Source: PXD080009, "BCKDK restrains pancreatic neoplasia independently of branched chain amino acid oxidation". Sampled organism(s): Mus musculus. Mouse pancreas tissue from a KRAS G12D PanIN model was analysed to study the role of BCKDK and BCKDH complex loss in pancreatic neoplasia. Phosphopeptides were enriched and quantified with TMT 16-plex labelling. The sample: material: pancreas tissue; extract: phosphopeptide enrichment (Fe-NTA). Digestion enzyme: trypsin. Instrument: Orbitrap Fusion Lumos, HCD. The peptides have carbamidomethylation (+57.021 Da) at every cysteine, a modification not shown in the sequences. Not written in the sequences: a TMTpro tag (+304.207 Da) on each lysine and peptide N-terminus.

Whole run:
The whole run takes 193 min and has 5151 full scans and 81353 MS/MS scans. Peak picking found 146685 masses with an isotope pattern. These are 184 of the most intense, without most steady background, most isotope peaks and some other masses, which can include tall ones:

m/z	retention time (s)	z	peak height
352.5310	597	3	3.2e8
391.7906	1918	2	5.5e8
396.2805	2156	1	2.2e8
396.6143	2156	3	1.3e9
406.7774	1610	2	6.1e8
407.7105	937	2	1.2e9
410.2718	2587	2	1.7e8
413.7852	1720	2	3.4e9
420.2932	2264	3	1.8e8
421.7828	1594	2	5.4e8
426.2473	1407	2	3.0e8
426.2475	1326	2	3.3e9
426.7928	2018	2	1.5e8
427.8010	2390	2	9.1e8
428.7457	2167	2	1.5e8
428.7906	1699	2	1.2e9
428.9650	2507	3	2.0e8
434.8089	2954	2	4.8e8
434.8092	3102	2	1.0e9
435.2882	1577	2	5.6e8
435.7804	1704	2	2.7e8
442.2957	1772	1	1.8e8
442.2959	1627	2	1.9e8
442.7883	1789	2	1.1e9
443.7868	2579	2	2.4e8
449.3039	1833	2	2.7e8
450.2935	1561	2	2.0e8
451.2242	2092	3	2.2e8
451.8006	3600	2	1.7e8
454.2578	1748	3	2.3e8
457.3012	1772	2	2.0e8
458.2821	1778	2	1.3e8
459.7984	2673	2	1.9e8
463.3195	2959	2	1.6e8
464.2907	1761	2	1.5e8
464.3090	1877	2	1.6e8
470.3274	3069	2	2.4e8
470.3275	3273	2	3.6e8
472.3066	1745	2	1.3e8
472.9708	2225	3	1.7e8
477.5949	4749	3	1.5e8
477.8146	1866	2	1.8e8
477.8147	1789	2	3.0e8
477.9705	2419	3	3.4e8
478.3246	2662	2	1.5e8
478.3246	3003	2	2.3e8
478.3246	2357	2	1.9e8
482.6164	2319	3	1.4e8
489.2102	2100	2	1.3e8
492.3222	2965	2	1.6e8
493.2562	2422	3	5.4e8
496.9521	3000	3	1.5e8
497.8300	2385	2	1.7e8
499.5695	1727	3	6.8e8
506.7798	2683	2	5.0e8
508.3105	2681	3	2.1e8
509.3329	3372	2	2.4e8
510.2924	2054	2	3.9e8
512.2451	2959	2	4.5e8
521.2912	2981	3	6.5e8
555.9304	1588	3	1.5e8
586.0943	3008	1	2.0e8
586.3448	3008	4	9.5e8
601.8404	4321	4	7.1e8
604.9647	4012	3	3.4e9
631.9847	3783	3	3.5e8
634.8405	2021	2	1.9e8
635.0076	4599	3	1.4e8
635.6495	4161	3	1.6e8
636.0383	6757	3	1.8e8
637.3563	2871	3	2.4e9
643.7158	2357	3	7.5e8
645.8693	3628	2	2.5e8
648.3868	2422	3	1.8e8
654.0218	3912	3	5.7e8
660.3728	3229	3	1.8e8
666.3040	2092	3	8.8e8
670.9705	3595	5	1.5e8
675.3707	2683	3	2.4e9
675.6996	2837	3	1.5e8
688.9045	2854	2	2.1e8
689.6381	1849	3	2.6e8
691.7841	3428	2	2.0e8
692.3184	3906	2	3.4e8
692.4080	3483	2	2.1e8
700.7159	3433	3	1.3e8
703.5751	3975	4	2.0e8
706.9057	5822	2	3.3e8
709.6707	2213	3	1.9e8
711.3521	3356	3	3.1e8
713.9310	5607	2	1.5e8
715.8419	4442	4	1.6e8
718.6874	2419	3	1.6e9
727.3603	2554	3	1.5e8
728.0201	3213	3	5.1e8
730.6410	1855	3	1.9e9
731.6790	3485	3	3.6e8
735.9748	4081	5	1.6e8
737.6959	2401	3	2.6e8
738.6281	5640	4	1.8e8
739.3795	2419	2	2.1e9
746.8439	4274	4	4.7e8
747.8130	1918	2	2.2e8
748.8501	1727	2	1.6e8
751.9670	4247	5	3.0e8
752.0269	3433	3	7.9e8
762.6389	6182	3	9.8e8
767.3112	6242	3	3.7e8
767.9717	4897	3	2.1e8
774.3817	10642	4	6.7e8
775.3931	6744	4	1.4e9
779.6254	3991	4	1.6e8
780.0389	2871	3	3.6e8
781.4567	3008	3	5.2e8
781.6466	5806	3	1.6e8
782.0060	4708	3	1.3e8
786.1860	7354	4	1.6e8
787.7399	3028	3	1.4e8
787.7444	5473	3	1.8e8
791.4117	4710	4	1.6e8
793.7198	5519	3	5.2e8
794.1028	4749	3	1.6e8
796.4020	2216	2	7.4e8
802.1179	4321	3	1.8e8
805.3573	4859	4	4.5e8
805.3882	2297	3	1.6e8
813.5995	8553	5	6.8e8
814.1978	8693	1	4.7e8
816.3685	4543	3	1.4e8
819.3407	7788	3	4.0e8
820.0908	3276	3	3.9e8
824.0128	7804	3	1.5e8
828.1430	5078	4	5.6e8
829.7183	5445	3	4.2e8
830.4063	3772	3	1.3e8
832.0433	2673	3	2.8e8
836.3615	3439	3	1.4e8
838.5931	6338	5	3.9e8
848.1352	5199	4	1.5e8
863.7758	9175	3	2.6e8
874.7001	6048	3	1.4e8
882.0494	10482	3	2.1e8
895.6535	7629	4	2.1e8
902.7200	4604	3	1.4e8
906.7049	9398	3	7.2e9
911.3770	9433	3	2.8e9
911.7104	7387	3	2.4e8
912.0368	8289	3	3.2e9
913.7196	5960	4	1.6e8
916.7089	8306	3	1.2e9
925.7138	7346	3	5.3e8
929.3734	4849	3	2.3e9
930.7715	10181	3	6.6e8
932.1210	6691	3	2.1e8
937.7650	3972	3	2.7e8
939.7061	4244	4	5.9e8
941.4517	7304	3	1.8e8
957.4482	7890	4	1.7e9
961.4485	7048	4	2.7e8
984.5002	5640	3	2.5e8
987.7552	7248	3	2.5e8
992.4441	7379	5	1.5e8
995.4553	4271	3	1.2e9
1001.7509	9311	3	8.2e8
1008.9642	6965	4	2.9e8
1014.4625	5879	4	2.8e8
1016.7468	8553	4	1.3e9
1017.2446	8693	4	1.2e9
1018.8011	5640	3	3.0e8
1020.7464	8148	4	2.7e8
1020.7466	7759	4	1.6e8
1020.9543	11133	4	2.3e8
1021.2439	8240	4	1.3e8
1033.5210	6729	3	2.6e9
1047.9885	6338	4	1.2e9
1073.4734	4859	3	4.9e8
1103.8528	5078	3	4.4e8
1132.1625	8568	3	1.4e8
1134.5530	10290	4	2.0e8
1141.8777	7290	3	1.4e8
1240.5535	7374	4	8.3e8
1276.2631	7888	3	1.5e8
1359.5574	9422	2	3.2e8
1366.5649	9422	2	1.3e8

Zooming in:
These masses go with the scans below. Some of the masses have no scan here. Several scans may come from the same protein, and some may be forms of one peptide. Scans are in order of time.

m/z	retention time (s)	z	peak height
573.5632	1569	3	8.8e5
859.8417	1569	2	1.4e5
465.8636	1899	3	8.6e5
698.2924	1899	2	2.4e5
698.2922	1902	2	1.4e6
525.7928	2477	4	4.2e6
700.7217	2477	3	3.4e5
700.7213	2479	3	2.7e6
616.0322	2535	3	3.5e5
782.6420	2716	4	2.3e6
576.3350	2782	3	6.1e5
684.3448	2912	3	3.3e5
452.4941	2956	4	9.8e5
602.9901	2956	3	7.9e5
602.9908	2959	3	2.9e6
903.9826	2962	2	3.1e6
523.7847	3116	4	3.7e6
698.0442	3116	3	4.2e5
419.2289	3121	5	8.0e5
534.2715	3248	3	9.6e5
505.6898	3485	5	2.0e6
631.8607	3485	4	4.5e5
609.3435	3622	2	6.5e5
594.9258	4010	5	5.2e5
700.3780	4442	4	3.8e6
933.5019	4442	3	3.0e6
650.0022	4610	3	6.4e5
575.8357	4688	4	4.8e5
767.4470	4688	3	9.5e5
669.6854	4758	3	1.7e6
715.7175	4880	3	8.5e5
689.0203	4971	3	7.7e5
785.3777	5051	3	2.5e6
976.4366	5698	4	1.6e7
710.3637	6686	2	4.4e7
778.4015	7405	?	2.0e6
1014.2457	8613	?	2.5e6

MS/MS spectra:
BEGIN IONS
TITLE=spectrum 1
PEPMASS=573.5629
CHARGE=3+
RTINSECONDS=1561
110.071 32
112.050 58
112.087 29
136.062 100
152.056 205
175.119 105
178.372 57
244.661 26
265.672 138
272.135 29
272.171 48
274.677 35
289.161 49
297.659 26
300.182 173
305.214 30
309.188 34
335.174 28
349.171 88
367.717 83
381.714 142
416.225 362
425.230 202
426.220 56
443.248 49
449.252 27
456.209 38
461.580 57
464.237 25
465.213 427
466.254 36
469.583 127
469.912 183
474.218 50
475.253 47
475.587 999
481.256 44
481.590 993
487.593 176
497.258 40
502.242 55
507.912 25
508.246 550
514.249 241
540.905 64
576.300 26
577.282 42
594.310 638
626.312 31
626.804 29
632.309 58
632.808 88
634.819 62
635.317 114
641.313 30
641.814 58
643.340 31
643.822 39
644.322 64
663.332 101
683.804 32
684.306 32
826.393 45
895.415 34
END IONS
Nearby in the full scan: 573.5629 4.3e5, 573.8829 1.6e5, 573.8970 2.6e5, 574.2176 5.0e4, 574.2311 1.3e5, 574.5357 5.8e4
Best candidate: S(ph)RS(ph)YS(ph)PAHNR (high, 95%)
Annotation:
175.12: y1
289.16: y2
426.22: y3
497.26: y4
594.31: y5
297.66: y5^2
272.14: y2-NH3
577.28: y5-NH3
663.33: y6-H3PO4
826.39: y7-H3PO4
265.67: b2-H3PO4^2
349.17: b3-H3PO4^2
540.91: prec-H3PO4^3
110.07: imm H
112.09: imm R-NH3
305.21: tag ion

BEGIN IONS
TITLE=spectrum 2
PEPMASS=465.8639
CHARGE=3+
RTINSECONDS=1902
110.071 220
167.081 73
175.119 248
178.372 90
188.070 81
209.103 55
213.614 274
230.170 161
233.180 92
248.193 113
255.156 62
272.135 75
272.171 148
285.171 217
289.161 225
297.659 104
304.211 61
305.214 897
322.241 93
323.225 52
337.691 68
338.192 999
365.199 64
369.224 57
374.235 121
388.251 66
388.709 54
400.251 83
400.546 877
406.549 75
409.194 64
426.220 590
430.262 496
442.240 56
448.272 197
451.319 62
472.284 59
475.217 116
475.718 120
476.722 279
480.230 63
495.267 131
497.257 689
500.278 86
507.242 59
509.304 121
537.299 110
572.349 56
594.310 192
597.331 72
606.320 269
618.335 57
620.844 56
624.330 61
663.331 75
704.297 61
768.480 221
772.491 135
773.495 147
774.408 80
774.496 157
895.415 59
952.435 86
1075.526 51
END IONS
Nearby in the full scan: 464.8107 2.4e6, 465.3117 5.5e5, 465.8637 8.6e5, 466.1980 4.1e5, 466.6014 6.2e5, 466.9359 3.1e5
Relative to scan 1, the neutral mass is about 323.10 Da lighter. The peaks in common include that scan's y1, y2, y3, y4, y5 and y5^2.
Best candidate: S(ph)YS(ph)PAHNR (very high, 98%)
Annotation:
175.12: y1
289.16: y2
426.22: y3
213.61: y3^2
497.26: y4
594.31: y5
297.66: y5^2
272.14: y2-NH3
409.19: y3-NH3
480.23: y4-NH3
663.33: y6-H3PO4
537.30: b2-H3PO4
704.30: b3-H3PO4
110.07: imm H
305.21: tag ion

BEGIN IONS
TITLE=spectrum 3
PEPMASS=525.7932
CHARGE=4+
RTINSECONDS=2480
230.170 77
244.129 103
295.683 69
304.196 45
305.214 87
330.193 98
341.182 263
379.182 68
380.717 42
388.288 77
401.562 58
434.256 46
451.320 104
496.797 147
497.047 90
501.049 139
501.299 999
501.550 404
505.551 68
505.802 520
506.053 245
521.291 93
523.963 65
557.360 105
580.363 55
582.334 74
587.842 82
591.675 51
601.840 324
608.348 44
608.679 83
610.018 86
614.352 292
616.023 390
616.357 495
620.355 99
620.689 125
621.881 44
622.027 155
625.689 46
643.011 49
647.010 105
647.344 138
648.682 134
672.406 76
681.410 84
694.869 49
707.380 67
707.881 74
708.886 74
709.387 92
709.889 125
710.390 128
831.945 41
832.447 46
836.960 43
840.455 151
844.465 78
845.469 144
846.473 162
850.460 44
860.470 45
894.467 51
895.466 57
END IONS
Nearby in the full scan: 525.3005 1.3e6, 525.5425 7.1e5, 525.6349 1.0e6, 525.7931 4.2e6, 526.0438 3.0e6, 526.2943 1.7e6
Best candidate: ERS(ph)TEKTEK (very high, 98%)
Annotation:
451.32: y1
580.36: y2
681.41: y3
557.36: y4^2
621.88: y5^2
672.41: y6^2
434.26: b1
295.68: b2^2
379.18: b3^2
330.19: b3-H3PO4^2
380.72: b4-H3PO4^2
501.30: prec-H3PO4^4
521.29: prec-H2O^4
305.21: tag ion
501.55: prec-H3PO4^4+i

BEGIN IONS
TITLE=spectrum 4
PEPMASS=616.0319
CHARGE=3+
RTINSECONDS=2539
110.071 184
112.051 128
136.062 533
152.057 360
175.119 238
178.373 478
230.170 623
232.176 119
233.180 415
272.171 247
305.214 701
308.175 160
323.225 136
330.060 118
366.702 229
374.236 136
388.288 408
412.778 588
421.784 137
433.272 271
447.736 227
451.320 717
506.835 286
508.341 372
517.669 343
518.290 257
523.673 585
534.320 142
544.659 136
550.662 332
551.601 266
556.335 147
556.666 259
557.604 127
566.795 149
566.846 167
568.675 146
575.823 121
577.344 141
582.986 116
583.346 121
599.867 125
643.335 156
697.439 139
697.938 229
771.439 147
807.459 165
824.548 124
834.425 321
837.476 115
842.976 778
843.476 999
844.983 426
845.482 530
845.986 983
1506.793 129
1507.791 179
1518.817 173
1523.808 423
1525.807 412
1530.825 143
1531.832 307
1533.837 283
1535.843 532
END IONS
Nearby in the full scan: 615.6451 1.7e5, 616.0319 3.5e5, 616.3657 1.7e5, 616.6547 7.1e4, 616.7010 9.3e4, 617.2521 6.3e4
Best candidate: QTNADKEK (high, 90%)
Annotation:
451.32: y1
506.84: y3^2
599.87: y5^2
433.27: b1
534.32: b2
834.43: b5
305.21: tag ion

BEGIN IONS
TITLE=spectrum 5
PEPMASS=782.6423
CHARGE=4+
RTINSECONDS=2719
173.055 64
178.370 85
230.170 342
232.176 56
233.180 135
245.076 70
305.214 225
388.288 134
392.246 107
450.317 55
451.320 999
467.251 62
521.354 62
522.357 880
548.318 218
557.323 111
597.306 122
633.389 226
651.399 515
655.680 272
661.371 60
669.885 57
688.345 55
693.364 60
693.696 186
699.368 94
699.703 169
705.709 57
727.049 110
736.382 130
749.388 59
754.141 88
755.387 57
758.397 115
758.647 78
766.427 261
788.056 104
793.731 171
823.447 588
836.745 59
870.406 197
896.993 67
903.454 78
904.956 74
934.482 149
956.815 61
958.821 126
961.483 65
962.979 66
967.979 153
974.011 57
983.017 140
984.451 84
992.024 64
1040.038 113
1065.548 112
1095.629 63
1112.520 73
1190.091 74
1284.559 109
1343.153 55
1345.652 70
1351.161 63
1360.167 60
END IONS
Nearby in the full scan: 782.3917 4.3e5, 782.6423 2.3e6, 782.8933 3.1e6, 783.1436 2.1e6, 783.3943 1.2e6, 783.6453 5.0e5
Best candidate: SS(ph)SKDSRPSQAAGDNQGDEAK (low, 55%); alternatively SSS(ph)KDSRPSQAAGDNQGDEAK (low, 40%)
The fragments leave the site open.
Annotation, taking the likeliest candidate:
451.32: y1
522.36: y2
651.40: y3
766.43: y4
823.45: y5
1065.55: y7
967.98: y16^2
392.25: b1
597.31: b5^2
688.35: b14^3
633.39: y3-H2O
934.48: y6-NH3
467.25: y6-H2O^2
1095.63: b5-H3PO4
548.32: b5-H3PO4^2
669.89: b7-H3PO4^2
758.40: b8-H2O^2
896.99: b12-H3PO4^2
983.02: b14-H3PO4^2
1040.04: b15-H3PO4^2
1190.09: b18-H3PO4^2
173.06: int GD
245.08: int DE
305.21: tag ion

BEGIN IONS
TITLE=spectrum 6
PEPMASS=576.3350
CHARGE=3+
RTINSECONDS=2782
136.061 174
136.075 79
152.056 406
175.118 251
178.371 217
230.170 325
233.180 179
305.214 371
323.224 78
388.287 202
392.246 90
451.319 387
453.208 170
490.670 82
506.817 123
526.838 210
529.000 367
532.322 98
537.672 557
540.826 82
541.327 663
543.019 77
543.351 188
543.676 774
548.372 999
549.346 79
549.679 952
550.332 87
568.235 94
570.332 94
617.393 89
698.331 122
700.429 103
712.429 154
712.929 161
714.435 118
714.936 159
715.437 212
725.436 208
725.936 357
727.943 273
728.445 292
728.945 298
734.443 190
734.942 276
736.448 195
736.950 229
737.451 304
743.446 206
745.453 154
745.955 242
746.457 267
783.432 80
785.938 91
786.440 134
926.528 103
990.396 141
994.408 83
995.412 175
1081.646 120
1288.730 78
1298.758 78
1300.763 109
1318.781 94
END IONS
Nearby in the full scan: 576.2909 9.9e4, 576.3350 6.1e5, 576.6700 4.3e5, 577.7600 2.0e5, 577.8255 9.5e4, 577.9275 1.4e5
Best candidate: KSSTS(ph)PK (moderate, 80%); alternatively KSS(ph)TSPK (very low, 10%)
The fragments leave the site open.
Annotation, taking the likeliest candidate:
451.32: y1
548.37: y2
506.82: b4^2
617.39: y3-H3PO4
698.33: y3-NH3
1081.65: b5-H3PO4
541.33: b5-H3PO4^2
543.68: prec-H3PO4^3
570.33: prec-H2O^3
305.21: tag ion

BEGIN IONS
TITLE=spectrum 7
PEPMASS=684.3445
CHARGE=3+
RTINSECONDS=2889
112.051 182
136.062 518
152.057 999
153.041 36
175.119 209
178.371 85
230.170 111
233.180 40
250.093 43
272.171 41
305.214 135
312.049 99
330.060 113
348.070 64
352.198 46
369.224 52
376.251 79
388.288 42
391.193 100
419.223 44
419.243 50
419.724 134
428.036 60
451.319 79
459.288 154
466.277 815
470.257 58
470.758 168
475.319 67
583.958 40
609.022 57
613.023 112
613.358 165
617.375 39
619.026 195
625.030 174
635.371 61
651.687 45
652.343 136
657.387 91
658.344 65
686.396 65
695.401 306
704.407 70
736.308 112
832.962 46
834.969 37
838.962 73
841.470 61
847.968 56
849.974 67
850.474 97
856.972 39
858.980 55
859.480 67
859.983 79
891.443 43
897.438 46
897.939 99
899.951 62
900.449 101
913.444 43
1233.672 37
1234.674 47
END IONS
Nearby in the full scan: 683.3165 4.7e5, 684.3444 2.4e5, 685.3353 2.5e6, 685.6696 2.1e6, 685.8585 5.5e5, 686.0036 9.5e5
Best candidate: AVQEKS(ph)SS(ph)PPPR (moderate, 75%); alternatively AVQEKS(ph)S(ph)SPPPR (very low, 15%); alternatively AVQEKSS(ph)S(ph)PPPR (very low, 10%)
The fragments leave the site open.
Annotation, taking the likeliest candidate:
175.12: y1
272.17: y2
369.22: y3
466.28: y4
376.25: b1
475.32: b2
352.20: y3-NH3
617.38: b6-H3PO4^2
651.69: prec-H3PO4^3
305.21: tag ion

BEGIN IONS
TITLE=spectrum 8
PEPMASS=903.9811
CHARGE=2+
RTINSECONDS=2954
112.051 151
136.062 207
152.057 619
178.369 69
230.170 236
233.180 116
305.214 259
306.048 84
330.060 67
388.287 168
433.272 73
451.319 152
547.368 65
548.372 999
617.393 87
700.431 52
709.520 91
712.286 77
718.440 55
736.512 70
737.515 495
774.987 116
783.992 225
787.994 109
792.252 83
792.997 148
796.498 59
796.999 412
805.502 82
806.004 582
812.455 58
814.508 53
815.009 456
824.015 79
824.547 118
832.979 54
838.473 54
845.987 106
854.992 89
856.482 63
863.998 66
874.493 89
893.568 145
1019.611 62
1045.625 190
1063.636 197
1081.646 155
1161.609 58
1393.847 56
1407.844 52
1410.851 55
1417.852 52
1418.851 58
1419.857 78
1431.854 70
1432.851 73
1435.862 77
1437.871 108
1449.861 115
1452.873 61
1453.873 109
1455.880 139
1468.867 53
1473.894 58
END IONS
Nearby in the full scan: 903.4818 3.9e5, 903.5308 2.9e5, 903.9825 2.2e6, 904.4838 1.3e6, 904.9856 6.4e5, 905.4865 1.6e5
Best candidate: KSS(ph)TS(ph)PK (high, 90%)
Annotation:
451.32: y1
548.37: y2
737.52: b1
824.55: b2
617.39: y3-H3PO4
718.44: y4-H3PO4
893.57: b3-H3PO4
1161.61: b5-H3PO4
709.52: a1
854.99: prec-H3PO4^2
305.21: tag ion

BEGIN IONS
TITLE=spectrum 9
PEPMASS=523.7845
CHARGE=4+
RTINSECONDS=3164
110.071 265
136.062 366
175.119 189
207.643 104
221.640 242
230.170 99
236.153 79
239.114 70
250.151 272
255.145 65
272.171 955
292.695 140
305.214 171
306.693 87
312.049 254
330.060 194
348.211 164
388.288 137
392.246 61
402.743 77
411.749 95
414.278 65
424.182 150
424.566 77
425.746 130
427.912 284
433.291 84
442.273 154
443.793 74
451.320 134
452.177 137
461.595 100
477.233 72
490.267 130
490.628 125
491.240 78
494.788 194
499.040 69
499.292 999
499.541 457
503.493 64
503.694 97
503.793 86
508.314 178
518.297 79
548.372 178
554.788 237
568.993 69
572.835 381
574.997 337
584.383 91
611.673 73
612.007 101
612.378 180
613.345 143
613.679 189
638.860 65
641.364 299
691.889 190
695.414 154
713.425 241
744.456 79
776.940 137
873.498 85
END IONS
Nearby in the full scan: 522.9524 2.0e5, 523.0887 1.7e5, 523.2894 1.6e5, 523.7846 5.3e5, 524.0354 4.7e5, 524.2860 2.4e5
Best candidate: HGLTHEELKS(ph)PR (very high, 99%)
Annotation:
175.12: y1
272.17: y2
442.27: b1
221.64: b1^2
499.29: b2
250.15: b2^2
612.38: b3
306.69: b3^2
713.43: b4
425.75: b5^2
490.27: b6^2
554.79: b7^2
255.15: y2-NH3
443.79: y5-H3PO4^2
508.31: y6-H3PO4^2
572.84: y7-H3PO4^2
641.36: y8-H3PO4^2
691.89: y9-H3PO4^2
776.94: y11-H3PO4^2
695.41: b4-H2O
348.21: b4-H2O^2
414.28: a1
584.38: a3
239.11: int TH
110.07: imm H
305.21: tag ion

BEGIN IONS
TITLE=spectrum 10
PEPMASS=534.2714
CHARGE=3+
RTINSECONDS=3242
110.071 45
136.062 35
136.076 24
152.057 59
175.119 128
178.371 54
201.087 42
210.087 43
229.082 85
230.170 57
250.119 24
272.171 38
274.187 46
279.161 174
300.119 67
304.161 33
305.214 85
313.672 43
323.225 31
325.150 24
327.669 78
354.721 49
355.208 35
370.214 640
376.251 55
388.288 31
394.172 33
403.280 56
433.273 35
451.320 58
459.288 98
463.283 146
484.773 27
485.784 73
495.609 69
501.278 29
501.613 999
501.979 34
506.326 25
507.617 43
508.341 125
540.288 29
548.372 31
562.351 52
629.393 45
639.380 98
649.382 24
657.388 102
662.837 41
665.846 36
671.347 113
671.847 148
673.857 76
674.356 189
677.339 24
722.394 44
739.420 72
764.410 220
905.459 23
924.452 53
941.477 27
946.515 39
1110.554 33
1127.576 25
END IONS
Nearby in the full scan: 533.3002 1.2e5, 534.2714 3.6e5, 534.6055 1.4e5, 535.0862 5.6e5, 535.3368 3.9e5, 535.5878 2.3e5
Best candidate: ASVSDLS(ph)PRER (very high, 99%)
Annotation:
175.12: y1
304.16: y2
279.16: y4^2
376.25: b1
463.28: b2
562.35: b3
649.38: b4
764.41: b5
540.29: y4-NH3
313.67: y5-H3PO4^2
739.42: y6-H3PO4
370.21: y6-H3PO4^2
941.48: y8-H3PO4
1127.58: y10-H3PO4
946.52: b7-H3PO4
501.61: prec-H3PO4^3
305.21: tag ion

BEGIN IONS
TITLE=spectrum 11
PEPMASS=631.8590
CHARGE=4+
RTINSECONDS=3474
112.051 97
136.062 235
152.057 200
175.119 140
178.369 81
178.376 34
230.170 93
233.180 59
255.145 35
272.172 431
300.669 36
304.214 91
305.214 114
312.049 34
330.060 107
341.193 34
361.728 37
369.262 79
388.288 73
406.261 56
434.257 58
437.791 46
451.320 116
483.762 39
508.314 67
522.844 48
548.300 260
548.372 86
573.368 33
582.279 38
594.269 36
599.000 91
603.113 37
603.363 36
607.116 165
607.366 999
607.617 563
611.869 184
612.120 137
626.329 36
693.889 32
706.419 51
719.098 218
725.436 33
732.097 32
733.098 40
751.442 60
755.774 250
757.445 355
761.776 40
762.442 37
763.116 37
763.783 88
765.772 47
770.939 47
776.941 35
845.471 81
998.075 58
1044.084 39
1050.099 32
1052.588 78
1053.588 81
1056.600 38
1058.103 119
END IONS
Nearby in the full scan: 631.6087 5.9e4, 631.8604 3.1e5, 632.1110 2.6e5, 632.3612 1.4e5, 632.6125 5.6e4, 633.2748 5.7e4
Compared with scan 9, the neutral mass is about 432.30 Da heavier. Shared peaks include that scan's y1 and y2. Moved by the same mass, divided by the ion's charge: scan 9's b1^2 to 437.79 (b2^2 here), b3^2 to 522.84 (b4^2 here), b6^2 to 706.42 (b7^2 here), b7^2 to 770.94 (b8^2 here).
Best candidate: KHGLTHEELKS(ph)PR (very high, 99%)
Annotation:
175.12: y1
272.17: y2
369.26: b1^2
437.79: b2^2
522.84: b4^2
573.37: b5^2
706.42: b7^2
770.94: b8^2
255.15: y2-NH3
341.19: y3-H3PO4
508.31: y6-H3PO4^2
548.30: y6-H2O^2
776.94: y11-H3PO4^2
845.47: y12-H3PO4^2
607.37: prec-H3PO4^4
305.21: tag ion
607.62: prec-H3PO4^4+i

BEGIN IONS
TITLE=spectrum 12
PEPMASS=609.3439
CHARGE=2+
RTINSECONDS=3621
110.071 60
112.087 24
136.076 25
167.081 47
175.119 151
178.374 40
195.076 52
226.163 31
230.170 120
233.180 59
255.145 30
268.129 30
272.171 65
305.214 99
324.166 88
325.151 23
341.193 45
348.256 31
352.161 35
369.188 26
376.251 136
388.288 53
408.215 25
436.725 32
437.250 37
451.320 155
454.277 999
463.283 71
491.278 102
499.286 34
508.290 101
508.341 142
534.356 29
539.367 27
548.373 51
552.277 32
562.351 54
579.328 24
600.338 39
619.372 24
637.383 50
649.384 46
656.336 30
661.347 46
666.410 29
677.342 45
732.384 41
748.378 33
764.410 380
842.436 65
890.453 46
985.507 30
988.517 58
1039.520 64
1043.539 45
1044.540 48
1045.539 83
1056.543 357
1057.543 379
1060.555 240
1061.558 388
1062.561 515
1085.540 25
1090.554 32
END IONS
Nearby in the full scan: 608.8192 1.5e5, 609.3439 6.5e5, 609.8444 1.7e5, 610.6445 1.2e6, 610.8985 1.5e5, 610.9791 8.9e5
Compared with scan 10, the neutral mass is about 383.12 Da lighter. Recurring here: scan 10's b1, b2, b3, b4, b5 and y1.
Best candidate: ASVSDLS(-h2o)PR (high, 90%)
Annotation:
175.12: y1
272.17: y2
341.19: y3
454.28: y4
656.34: y6
842.44: y8
376.25: b1
463.28: b2
562.35: b3
649.38: b4
764.41: b5
255.15: y2-NH3
324.17: y3-NH3
437.25: y4-NH3
552.28: y5-NH3
348.26: a1
534.36: a3
600.34: prec-H2O^2
112.09: imm R-NH3
305.21: tag ion

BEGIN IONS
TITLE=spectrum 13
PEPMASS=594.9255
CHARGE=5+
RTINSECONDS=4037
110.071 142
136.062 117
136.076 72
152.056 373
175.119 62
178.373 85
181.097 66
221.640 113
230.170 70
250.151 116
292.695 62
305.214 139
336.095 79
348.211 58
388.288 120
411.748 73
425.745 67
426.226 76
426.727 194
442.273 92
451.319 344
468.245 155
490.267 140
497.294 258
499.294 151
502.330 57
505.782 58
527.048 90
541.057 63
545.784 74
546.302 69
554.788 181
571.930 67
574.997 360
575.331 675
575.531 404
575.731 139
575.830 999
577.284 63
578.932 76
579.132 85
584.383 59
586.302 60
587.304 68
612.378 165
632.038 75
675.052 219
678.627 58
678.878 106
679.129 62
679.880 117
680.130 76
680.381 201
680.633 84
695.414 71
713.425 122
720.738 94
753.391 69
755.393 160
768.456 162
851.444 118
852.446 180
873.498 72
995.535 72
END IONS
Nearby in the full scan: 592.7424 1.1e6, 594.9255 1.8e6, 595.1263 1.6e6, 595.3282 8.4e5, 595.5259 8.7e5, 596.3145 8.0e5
Relative to scan 9, the neutral mass is about 878.48 Da heavier. The peaks in common include that scan's b1^2, b2, b2^2, b3, b4, b5^2, b6^2 and b7^2.
Best candidate: HGLTHEELKS(ph)PREPGYK (very high, 99%)
Annotation:
451.32: y1
768.46: y4
575.83: y7^2
753.39: y13^3
442.27: b1
221.64: b1^2
499.29: b2
250.15: b2^2
612.38: b3
713.43: b4
425.75: b5^2
490.27: b6^2
554.79: b7^2
695.41: b4-H2O
348.21: b4-H2O^2
545.78: b7-H2O^2
584.38: a3
575.33: prec-H3PO4^5
110.07: imm H
136.08: imm Y
305.21: tag ion
575.53: prec-H3PO4^5+i
575.73: prec-H3PO4^5+2i

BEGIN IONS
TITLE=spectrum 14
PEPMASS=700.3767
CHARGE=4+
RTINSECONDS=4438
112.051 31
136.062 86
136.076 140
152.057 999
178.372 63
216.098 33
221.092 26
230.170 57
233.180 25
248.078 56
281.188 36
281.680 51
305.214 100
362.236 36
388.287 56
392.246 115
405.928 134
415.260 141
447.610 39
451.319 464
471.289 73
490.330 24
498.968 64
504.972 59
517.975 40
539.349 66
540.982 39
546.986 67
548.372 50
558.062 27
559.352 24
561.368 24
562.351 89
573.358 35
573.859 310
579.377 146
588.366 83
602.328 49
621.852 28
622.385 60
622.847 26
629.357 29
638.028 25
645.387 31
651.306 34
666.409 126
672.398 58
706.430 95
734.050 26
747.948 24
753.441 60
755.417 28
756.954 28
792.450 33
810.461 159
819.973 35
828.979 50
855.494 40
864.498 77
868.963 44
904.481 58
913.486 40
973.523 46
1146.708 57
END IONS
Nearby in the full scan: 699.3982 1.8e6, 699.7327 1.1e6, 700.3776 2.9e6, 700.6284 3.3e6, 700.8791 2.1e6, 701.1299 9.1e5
Best candidate: SPVGKS(ph)PPATGSAYGSSQK (very high, 99%)
Annotation:
451.32: y1
579.38: y2
666.41: y3
753.44: y4
810.46: y5
973.52: y6
392.25: b1
588.37: b3
645.39: b4
539.35: b5^2
622.85: b6^2
755.42: b9^2
913.49: b13^2
561.37: y2-H2O
562.35: y2-NH3
281.68: y2-NH3^2
792.45: y5-H2O
471.29: b2-H2O
1146.71: b6-H3PO4
573.86: b6-H3PO4^2
622.39: b7-H3PO4^2
706.43: b9-H3PO4^2
756.95: b10-H3PO4^2
828.98: b12-H3PO4^2
868.96: b12-H2O^2
864.50: b13-H3PO4^2
904.48: b13-H2O^2
216.10: int SQ
221.09: int YG
490.33: int GK
136.08: imm Y
305.21: tag ion

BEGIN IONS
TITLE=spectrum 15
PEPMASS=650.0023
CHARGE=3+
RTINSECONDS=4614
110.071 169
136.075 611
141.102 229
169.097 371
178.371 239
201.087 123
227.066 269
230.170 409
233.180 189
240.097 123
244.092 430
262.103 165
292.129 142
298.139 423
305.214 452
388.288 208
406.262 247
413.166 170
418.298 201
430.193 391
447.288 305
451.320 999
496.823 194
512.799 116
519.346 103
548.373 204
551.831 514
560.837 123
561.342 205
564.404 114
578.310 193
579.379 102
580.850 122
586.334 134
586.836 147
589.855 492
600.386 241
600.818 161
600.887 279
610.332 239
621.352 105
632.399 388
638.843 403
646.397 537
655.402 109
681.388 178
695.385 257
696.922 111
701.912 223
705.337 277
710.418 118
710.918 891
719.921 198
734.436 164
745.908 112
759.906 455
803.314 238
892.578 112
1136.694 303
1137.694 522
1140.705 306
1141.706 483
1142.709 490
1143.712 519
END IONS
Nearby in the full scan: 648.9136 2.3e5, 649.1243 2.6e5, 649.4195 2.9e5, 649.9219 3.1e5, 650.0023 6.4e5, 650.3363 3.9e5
Best candidate: KSS(ph)VEGLEPAEN (moderate, 70%); alternatively KS(ph)SVEGLEPAEN (very low, 25%)
The fragments leave the site open.
Annotation, taking the likeliest candidate:
262.10: y2
430.19: y4
610.33: b5^2
638.84: b6^2
695.39: b7^2
759.91: b8^2
244.09: y2-H2O
413.17: y4-NH3
447.29: b3-H3PO4^2
496.82: b4-H3PO4^2
561.34: b5-H3PO4^2
589.86: b6-H3PO4^2
646.40: b7-H3PO4^2
710.92: b8-H3PO4^2
298.14: int EPA
305.21: tag ion

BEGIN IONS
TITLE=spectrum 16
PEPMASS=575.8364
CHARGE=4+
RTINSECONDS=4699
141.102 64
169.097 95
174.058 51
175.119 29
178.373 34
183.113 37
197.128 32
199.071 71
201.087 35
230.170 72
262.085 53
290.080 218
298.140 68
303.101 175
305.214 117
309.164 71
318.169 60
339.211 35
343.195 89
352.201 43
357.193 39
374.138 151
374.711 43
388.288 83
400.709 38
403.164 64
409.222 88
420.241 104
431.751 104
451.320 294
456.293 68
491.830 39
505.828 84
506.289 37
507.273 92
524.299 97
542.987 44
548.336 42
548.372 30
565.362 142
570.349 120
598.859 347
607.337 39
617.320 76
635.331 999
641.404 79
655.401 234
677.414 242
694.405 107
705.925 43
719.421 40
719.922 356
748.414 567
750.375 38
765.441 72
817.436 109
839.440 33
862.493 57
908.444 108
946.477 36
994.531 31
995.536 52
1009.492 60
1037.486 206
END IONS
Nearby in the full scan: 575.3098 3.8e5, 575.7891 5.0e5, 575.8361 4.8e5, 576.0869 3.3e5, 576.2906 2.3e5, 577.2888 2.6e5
Best candidate: KSSVEGLEPAENK (very high, 99%)
Annotation:
451.32: y1
565.36: y2
694.41: y3
765.44: y4
862.49: y5
431.75: y5^2
456.29: b3^2
505.83: b4^2
570.35: b5^2
598.86: b6^2
655.40: b7^2
719.92: b8^2
548.34: y2-NH3
748.41: y4-NH3
374.71: y4-NH3^2
298.14: int EPA
305.21: tag ion

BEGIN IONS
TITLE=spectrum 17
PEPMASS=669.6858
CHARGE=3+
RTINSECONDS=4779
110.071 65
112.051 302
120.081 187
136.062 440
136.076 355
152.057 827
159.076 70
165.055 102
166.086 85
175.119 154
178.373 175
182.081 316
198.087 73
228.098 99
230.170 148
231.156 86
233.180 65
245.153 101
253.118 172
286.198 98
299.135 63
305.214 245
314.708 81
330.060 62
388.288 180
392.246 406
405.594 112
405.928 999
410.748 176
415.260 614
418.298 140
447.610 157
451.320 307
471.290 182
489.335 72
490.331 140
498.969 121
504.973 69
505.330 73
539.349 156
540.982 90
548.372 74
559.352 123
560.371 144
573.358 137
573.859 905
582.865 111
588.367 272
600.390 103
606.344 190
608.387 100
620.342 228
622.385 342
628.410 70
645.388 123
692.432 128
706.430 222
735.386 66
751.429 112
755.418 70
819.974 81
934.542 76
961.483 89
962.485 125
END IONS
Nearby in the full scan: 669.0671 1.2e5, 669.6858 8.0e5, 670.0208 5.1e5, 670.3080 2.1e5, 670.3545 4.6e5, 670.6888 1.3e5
Relative to scan 14, this peptide measures about 791.44 Da lighter. Recurring here: scan 14's b1, b3, b4, b5^2 and b9^2. Shifted by that mass: scan 14's y6 to 182.08 (y1 here).
Best candidate: SPVGKS(ph)PPATGSAY (very high, 99%)
Annotation:
182.08: y1
253.12: y2
392.25: b1
588.37: b3
645.39: b4
539.35: b5^2
755.42: b9^2
471.29: b2-H2O
573.86: b6-H3PO4^2
622.39: b7-H3PO4^2
706.43: b9-H3PO4^2
560.37: a3
136.08: imm Y
305.21: tag ion

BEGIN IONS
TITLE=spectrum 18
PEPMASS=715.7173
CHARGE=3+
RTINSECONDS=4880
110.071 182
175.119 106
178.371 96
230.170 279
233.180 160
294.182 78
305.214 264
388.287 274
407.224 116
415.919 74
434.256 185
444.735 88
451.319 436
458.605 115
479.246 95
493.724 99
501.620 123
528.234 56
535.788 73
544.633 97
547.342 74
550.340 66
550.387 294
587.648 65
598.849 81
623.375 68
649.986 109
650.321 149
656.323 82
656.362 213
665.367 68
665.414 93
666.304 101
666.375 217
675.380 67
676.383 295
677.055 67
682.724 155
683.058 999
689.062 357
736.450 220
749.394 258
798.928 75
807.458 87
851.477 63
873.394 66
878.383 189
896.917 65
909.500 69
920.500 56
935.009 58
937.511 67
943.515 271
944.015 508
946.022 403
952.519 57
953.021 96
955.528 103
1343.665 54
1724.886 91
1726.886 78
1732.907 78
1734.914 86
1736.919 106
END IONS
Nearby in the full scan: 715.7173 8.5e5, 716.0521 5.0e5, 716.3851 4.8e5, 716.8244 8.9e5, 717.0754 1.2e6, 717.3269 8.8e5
Best candidate: EKGGFS(ph)DADVK (very high, 99%)
Annotation:
451.32: y1
550.39: y2
665.41: y3
736.45: y4
851.48: y5
434.26: b1
920.50: y6-H3PO4
807.46: y10-H3PO4^2
598.85: b6-H3PO4^2
656.36: b7-H3PO4^2
749.39: b9-H3PO4^2
798.93: b10-H3PO4^2
683.06: prec-H3PO4^3
305.21: tag ion

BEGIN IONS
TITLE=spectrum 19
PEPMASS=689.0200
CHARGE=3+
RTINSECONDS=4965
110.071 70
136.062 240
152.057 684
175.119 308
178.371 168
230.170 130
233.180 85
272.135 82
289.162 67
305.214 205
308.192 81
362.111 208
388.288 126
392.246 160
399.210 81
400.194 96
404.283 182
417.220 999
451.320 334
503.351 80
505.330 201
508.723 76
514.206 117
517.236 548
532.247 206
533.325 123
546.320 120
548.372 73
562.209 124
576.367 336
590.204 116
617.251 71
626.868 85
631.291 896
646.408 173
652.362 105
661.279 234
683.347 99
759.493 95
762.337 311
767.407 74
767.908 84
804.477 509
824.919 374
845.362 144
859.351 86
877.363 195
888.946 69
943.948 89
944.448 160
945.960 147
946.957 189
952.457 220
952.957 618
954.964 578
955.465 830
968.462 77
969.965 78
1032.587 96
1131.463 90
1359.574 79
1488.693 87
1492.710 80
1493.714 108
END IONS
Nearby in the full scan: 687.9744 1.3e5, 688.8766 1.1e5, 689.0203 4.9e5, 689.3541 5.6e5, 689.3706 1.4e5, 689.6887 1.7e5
Best candidate: SLALDIDRDTEDQNR (very high, 99%)
Annotation:
175.12: y1
289.16: y2
417.22: y3
532.25: y4
762.34: y6
877.36: y7
517.24: y8^2
631.29: y10^2
392.25: b1
505.33: b2
576.37: b3
804.48: b5
1032.59: b7
652.36: b9^2
767.41: b11^2
824.92: b12^2
888.95: b13^2
272.14: y2-NH3
399.21: y3-H2O
400.19: y3-NH3
859.35: y7-H2O
508.72: y8-NH3^2
1131.46: y9-NH3
1359.57: y11-NH3
548.37: a3
683.35: prec-NH3^3
305.21: tag ion
767.91: b11^2+i

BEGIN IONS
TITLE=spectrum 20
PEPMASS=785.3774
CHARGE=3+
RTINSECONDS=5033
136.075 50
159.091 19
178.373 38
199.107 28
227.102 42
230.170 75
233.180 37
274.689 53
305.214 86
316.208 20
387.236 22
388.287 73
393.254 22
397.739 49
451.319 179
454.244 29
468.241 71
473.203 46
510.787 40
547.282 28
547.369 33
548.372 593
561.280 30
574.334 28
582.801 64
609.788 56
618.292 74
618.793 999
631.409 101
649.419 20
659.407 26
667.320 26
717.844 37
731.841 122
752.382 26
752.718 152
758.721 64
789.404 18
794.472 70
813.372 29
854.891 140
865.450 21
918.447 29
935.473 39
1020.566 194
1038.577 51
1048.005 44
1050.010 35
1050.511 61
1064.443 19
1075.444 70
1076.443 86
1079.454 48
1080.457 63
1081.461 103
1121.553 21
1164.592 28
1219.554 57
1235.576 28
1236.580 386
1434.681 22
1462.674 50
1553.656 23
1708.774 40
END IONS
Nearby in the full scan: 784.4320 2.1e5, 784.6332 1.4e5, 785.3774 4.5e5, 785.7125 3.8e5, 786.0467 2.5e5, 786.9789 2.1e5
Best candidate: SREEEWDPEYT(ph)PK (very high, 98%)
Annotation:
451.32: y1
548.37: y2
274.69: y2^2
935.47: b5
468.24: b5^2
1121.55: b6
561.28: b6^2
1236.58: b7
618.79: b7^2
667.32: b8^2
1462.67: b9
731.84: b9^2
813.37: b10^2
631.41: y3-H3PO4
316.21: y3-H3PO4^2
794.47: y4-H3PO4
397.74: y4-H3PO4^2
1020.57: y6-H3PO4
510.79: y6-H3PO4^2
789.40: b4-NH3
918.45: b5-NH3
1219.55: b7-NH3
609.79: b7-H2O^2
1708.77: b11-H3PO4
854.89: b11-H3PO4^2
1434.68: a9
752.72: prec-H3PO4^3
199.11: int PE-CO
227.10: int PE
136.08: imm Y
159.09: imm W
305.21: tag ion

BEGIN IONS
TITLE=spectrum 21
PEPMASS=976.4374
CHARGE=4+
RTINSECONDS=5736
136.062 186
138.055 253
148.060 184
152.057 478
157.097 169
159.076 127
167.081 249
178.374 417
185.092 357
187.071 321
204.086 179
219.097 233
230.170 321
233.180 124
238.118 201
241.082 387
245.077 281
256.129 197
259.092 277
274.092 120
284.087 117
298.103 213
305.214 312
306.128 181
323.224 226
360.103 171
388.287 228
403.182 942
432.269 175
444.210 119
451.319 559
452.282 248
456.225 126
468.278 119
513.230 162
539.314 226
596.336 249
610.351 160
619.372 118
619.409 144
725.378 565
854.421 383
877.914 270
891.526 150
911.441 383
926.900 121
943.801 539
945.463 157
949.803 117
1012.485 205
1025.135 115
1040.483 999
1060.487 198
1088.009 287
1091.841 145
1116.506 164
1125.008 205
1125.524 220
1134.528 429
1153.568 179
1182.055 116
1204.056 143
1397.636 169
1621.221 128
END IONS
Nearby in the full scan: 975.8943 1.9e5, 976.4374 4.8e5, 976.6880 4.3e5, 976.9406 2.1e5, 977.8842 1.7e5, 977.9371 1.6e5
Best candidate: FSGEEGEIEDDES(ph)GTENREEKDSLQPSAE isolated at M+1 (low, 40%); alternatively FSGEEGEIEDDESGTENREEKDS(ph)LQPSAE isolated at M+1 (very low, 35%); alternatively FSGEEGEIEDDESGT(ph)ENREEKDSLQPSAE isolated at M+1 (very low, 15%)
The fragments leave the site open.
Annotation, taking the likeliest candidate:
148.06: y1
219.10: y2
306.13: y3
403.18: y4
452.28: b1
539.31: b2
596.34: b3
725.38: b4
854.42: b5
911.44: b6
1040.48: b7
1153.57: b8
1397.64: b10
513.23: y5-H2O
1204.06: y19-H3PO4^2
1012.49: a7
238.12: int PSA-H2O
256.13: int PSA
360.10: int EDD
444.21: int DSLQ
305.21: tag ion

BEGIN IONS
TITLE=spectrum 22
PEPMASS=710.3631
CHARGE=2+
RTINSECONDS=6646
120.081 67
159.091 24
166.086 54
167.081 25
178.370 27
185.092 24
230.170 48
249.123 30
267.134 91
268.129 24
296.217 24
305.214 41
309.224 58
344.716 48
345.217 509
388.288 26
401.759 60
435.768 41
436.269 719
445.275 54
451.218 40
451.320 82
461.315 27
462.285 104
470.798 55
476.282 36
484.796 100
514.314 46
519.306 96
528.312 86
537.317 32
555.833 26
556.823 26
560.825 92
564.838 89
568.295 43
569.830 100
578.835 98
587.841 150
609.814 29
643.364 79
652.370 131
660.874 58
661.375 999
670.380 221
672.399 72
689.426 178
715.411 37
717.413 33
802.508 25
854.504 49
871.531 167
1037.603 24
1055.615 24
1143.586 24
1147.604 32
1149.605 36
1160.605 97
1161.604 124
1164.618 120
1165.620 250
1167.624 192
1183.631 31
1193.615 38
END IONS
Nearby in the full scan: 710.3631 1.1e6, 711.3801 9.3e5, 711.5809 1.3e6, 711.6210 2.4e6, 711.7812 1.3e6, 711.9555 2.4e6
Best candidate: RIDIS(ph)PSTF (very high, 99%)
Annotation:
166.09: y1
267.13: y2
451.22: y4
461.32: b1
689.43: b3
802.51: b4
401.76: b4^2
249.12: y2-H2O
672.40: b3-NH3
871.53: b5-H3PO4
436.27: b5-H3PO4^2
484.80: b6-H3PO4^2
1055.62: b7-H3PO4
528.31: b7-H3PO4^2
568.30: b7-H2O^2
578.84: b8-H3PO4^2
661.38: prec-H3PO4^2
167.08: int PS-H2O
185.09: int PS
120.08: imm F
305.21: tag ion

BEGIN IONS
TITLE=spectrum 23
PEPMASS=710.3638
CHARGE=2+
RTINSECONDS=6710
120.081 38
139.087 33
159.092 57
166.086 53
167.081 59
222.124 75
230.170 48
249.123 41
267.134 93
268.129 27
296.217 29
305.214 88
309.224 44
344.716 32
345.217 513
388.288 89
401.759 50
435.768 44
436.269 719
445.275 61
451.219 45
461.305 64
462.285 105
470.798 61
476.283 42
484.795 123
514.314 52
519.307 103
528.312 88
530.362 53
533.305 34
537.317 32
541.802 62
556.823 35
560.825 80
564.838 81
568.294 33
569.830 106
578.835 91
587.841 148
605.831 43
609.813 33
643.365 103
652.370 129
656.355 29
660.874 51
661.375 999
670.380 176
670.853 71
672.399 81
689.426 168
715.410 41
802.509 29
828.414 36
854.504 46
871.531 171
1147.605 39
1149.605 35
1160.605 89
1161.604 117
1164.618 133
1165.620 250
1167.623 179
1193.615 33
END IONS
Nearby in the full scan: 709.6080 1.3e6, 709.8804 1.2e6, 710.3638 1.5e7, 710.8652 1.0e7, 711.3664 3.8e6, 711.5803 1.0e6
Same precursor as scan 22. Shared peaks include scan 22's b3, b4, b4^2, y1, y2 and y4.
Best candidate: RIDIS(ph)PSTF (very high, 99%)
Annotation:
166.09: y1
267.13: y2
451.22: y4
689.43: b3
802.51: b4
401.76: b4^2
249.12: y2-H2O
672.40: b3-NH3
871.53: b5-H3PO4
436.27: b5-H3PO4^2
484.80: b6-H3PO4^2
528.31: b7-H3PO4^2
568.29: b7-H2O^2
578.84: b8-H3PO4^2
661.38: prec-H3PO4^2
120.08: imm F
305.21: tag ion

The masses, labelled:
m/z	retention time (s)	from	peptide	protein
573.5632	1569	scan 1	S(ph)RS(ph)YS(ph)PAHNR	Thrap3
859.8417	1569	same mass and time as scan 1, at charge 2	S(ph)RS(ph)YS(ph)PAHNR	Thrap3
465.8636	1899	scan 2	S(ph)YS(ph)PAHNR	Thrap3
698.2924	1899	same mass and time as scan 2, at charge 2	S(ph)YS(ph)PAHNR	Thrap3
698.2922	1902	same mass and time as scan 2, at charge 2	S(ph)YS(ph)PAHNR	Thrap3
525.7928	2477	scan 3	ERS(ph)TEKTEK	Thrap3
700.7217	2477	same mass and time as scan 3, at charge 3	ERS(ph)TEKTEK	Thrap3
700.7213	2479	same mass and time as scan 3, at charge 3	ERS(ph)TEKTEK	Thrap3
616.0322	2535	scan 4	QTNADKEK	Thrap3
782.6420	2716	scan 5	SS(ph)SKDSRPSQAAGDNQGDEAK (site uncertain)	Thrap3
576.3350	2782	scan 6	KSSTS(ph)PK (site uncertain)	Thrap3
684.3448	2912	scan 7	AVQEKS(ph)SS(ph)PPPR (site uncertain)	Thrap3
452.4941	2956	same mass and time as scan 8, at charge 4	KSS(ph)TS(ph)PK	Thrap3
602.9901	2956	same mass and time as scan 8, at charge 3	KSS(ph)TS(ph)PK	Thrap3
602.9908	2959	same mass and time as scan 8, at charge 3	KSS(ph)TS(ph)PK	Thrap3
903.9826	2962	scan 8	KSS(ph)TS(ph)PK	Thrap3
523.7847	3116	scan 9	HGLTHEELKS(ph)PR	Thrap3
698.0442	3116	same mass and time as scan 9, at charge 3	HGLTHEELKS(ph)PR	Thrap3
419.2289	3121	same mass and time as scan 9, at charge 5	HGLTHEELKS(ph)PR	Thrap3
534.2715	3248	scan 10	ASVSDLS(ph)PRER	Thrap3
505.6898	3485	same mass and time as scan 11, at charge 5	KHGLTHEELKS(ph)PR	Thrap3
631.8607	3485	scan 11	KHGLTHEELKS(ph)PR	Thrap3
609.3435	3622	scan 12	ASVSDLS(-h2o)PR	Thrap3
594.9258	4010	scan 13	HGLTHEELKS(ph)PREPGYK	Thrap3
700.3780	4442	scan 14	SPVGKS(ph)PPATGSAYGSSQK	Thrap3
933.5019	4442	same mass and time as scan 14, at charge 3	SPVGKS(ph)PPATGSAYGSSQK	Thrap3
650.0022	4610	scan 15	KSS(ph)VEGLEPAEN (site uncertain)	Srp14
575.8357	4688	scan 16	KSSVEGLEPAENK	Srp14
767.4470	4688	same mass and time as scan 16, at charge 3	KSSVEGLEPAENK	Srp14
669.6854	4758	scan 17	SPVGKS(ph)PPATGSAY	Thrap3
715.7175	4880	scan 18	EKGGFS(ph)DADVK	Thrap3
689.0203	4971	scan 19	SLALDIDRDTEDQNR	Bet1l
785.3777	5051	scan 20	SREEEWDPEYT(ph)PK	Thrap3
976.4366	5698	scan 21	FSGEEGEIEDDES(ph)GTENREEKDSLQPSAE isolated at M+1 (site uncertain)	Thrap3
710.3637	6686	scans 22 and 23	RIDIS(ph)PSTF	Thrap3
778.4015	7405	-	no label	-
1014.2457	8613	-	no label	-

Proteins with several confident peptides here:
- Scans 1, 2, 3, 4, 5, 6, 7, 8, 9, 10, 11, 12, 13, 14, 17, 18, 20, 21, 22 and 23: 18 peptides of Thyroid hormone receptor-associated protein 3 (Thrap3, Q569Z6). These scans cover residues 51-60, 182-202, 237-247, 315-333, 364-371, 374-384, 525-536, 675-683, 685-702, 748-756, 860-872, 911-917 and 923-951 of its 951 residues.
- Scans 15 and 16: 2 peptides of Signal recognition particle 14 kDa protein (Srp14, P16254). These scans cover residues 43-55 of its 110 residues.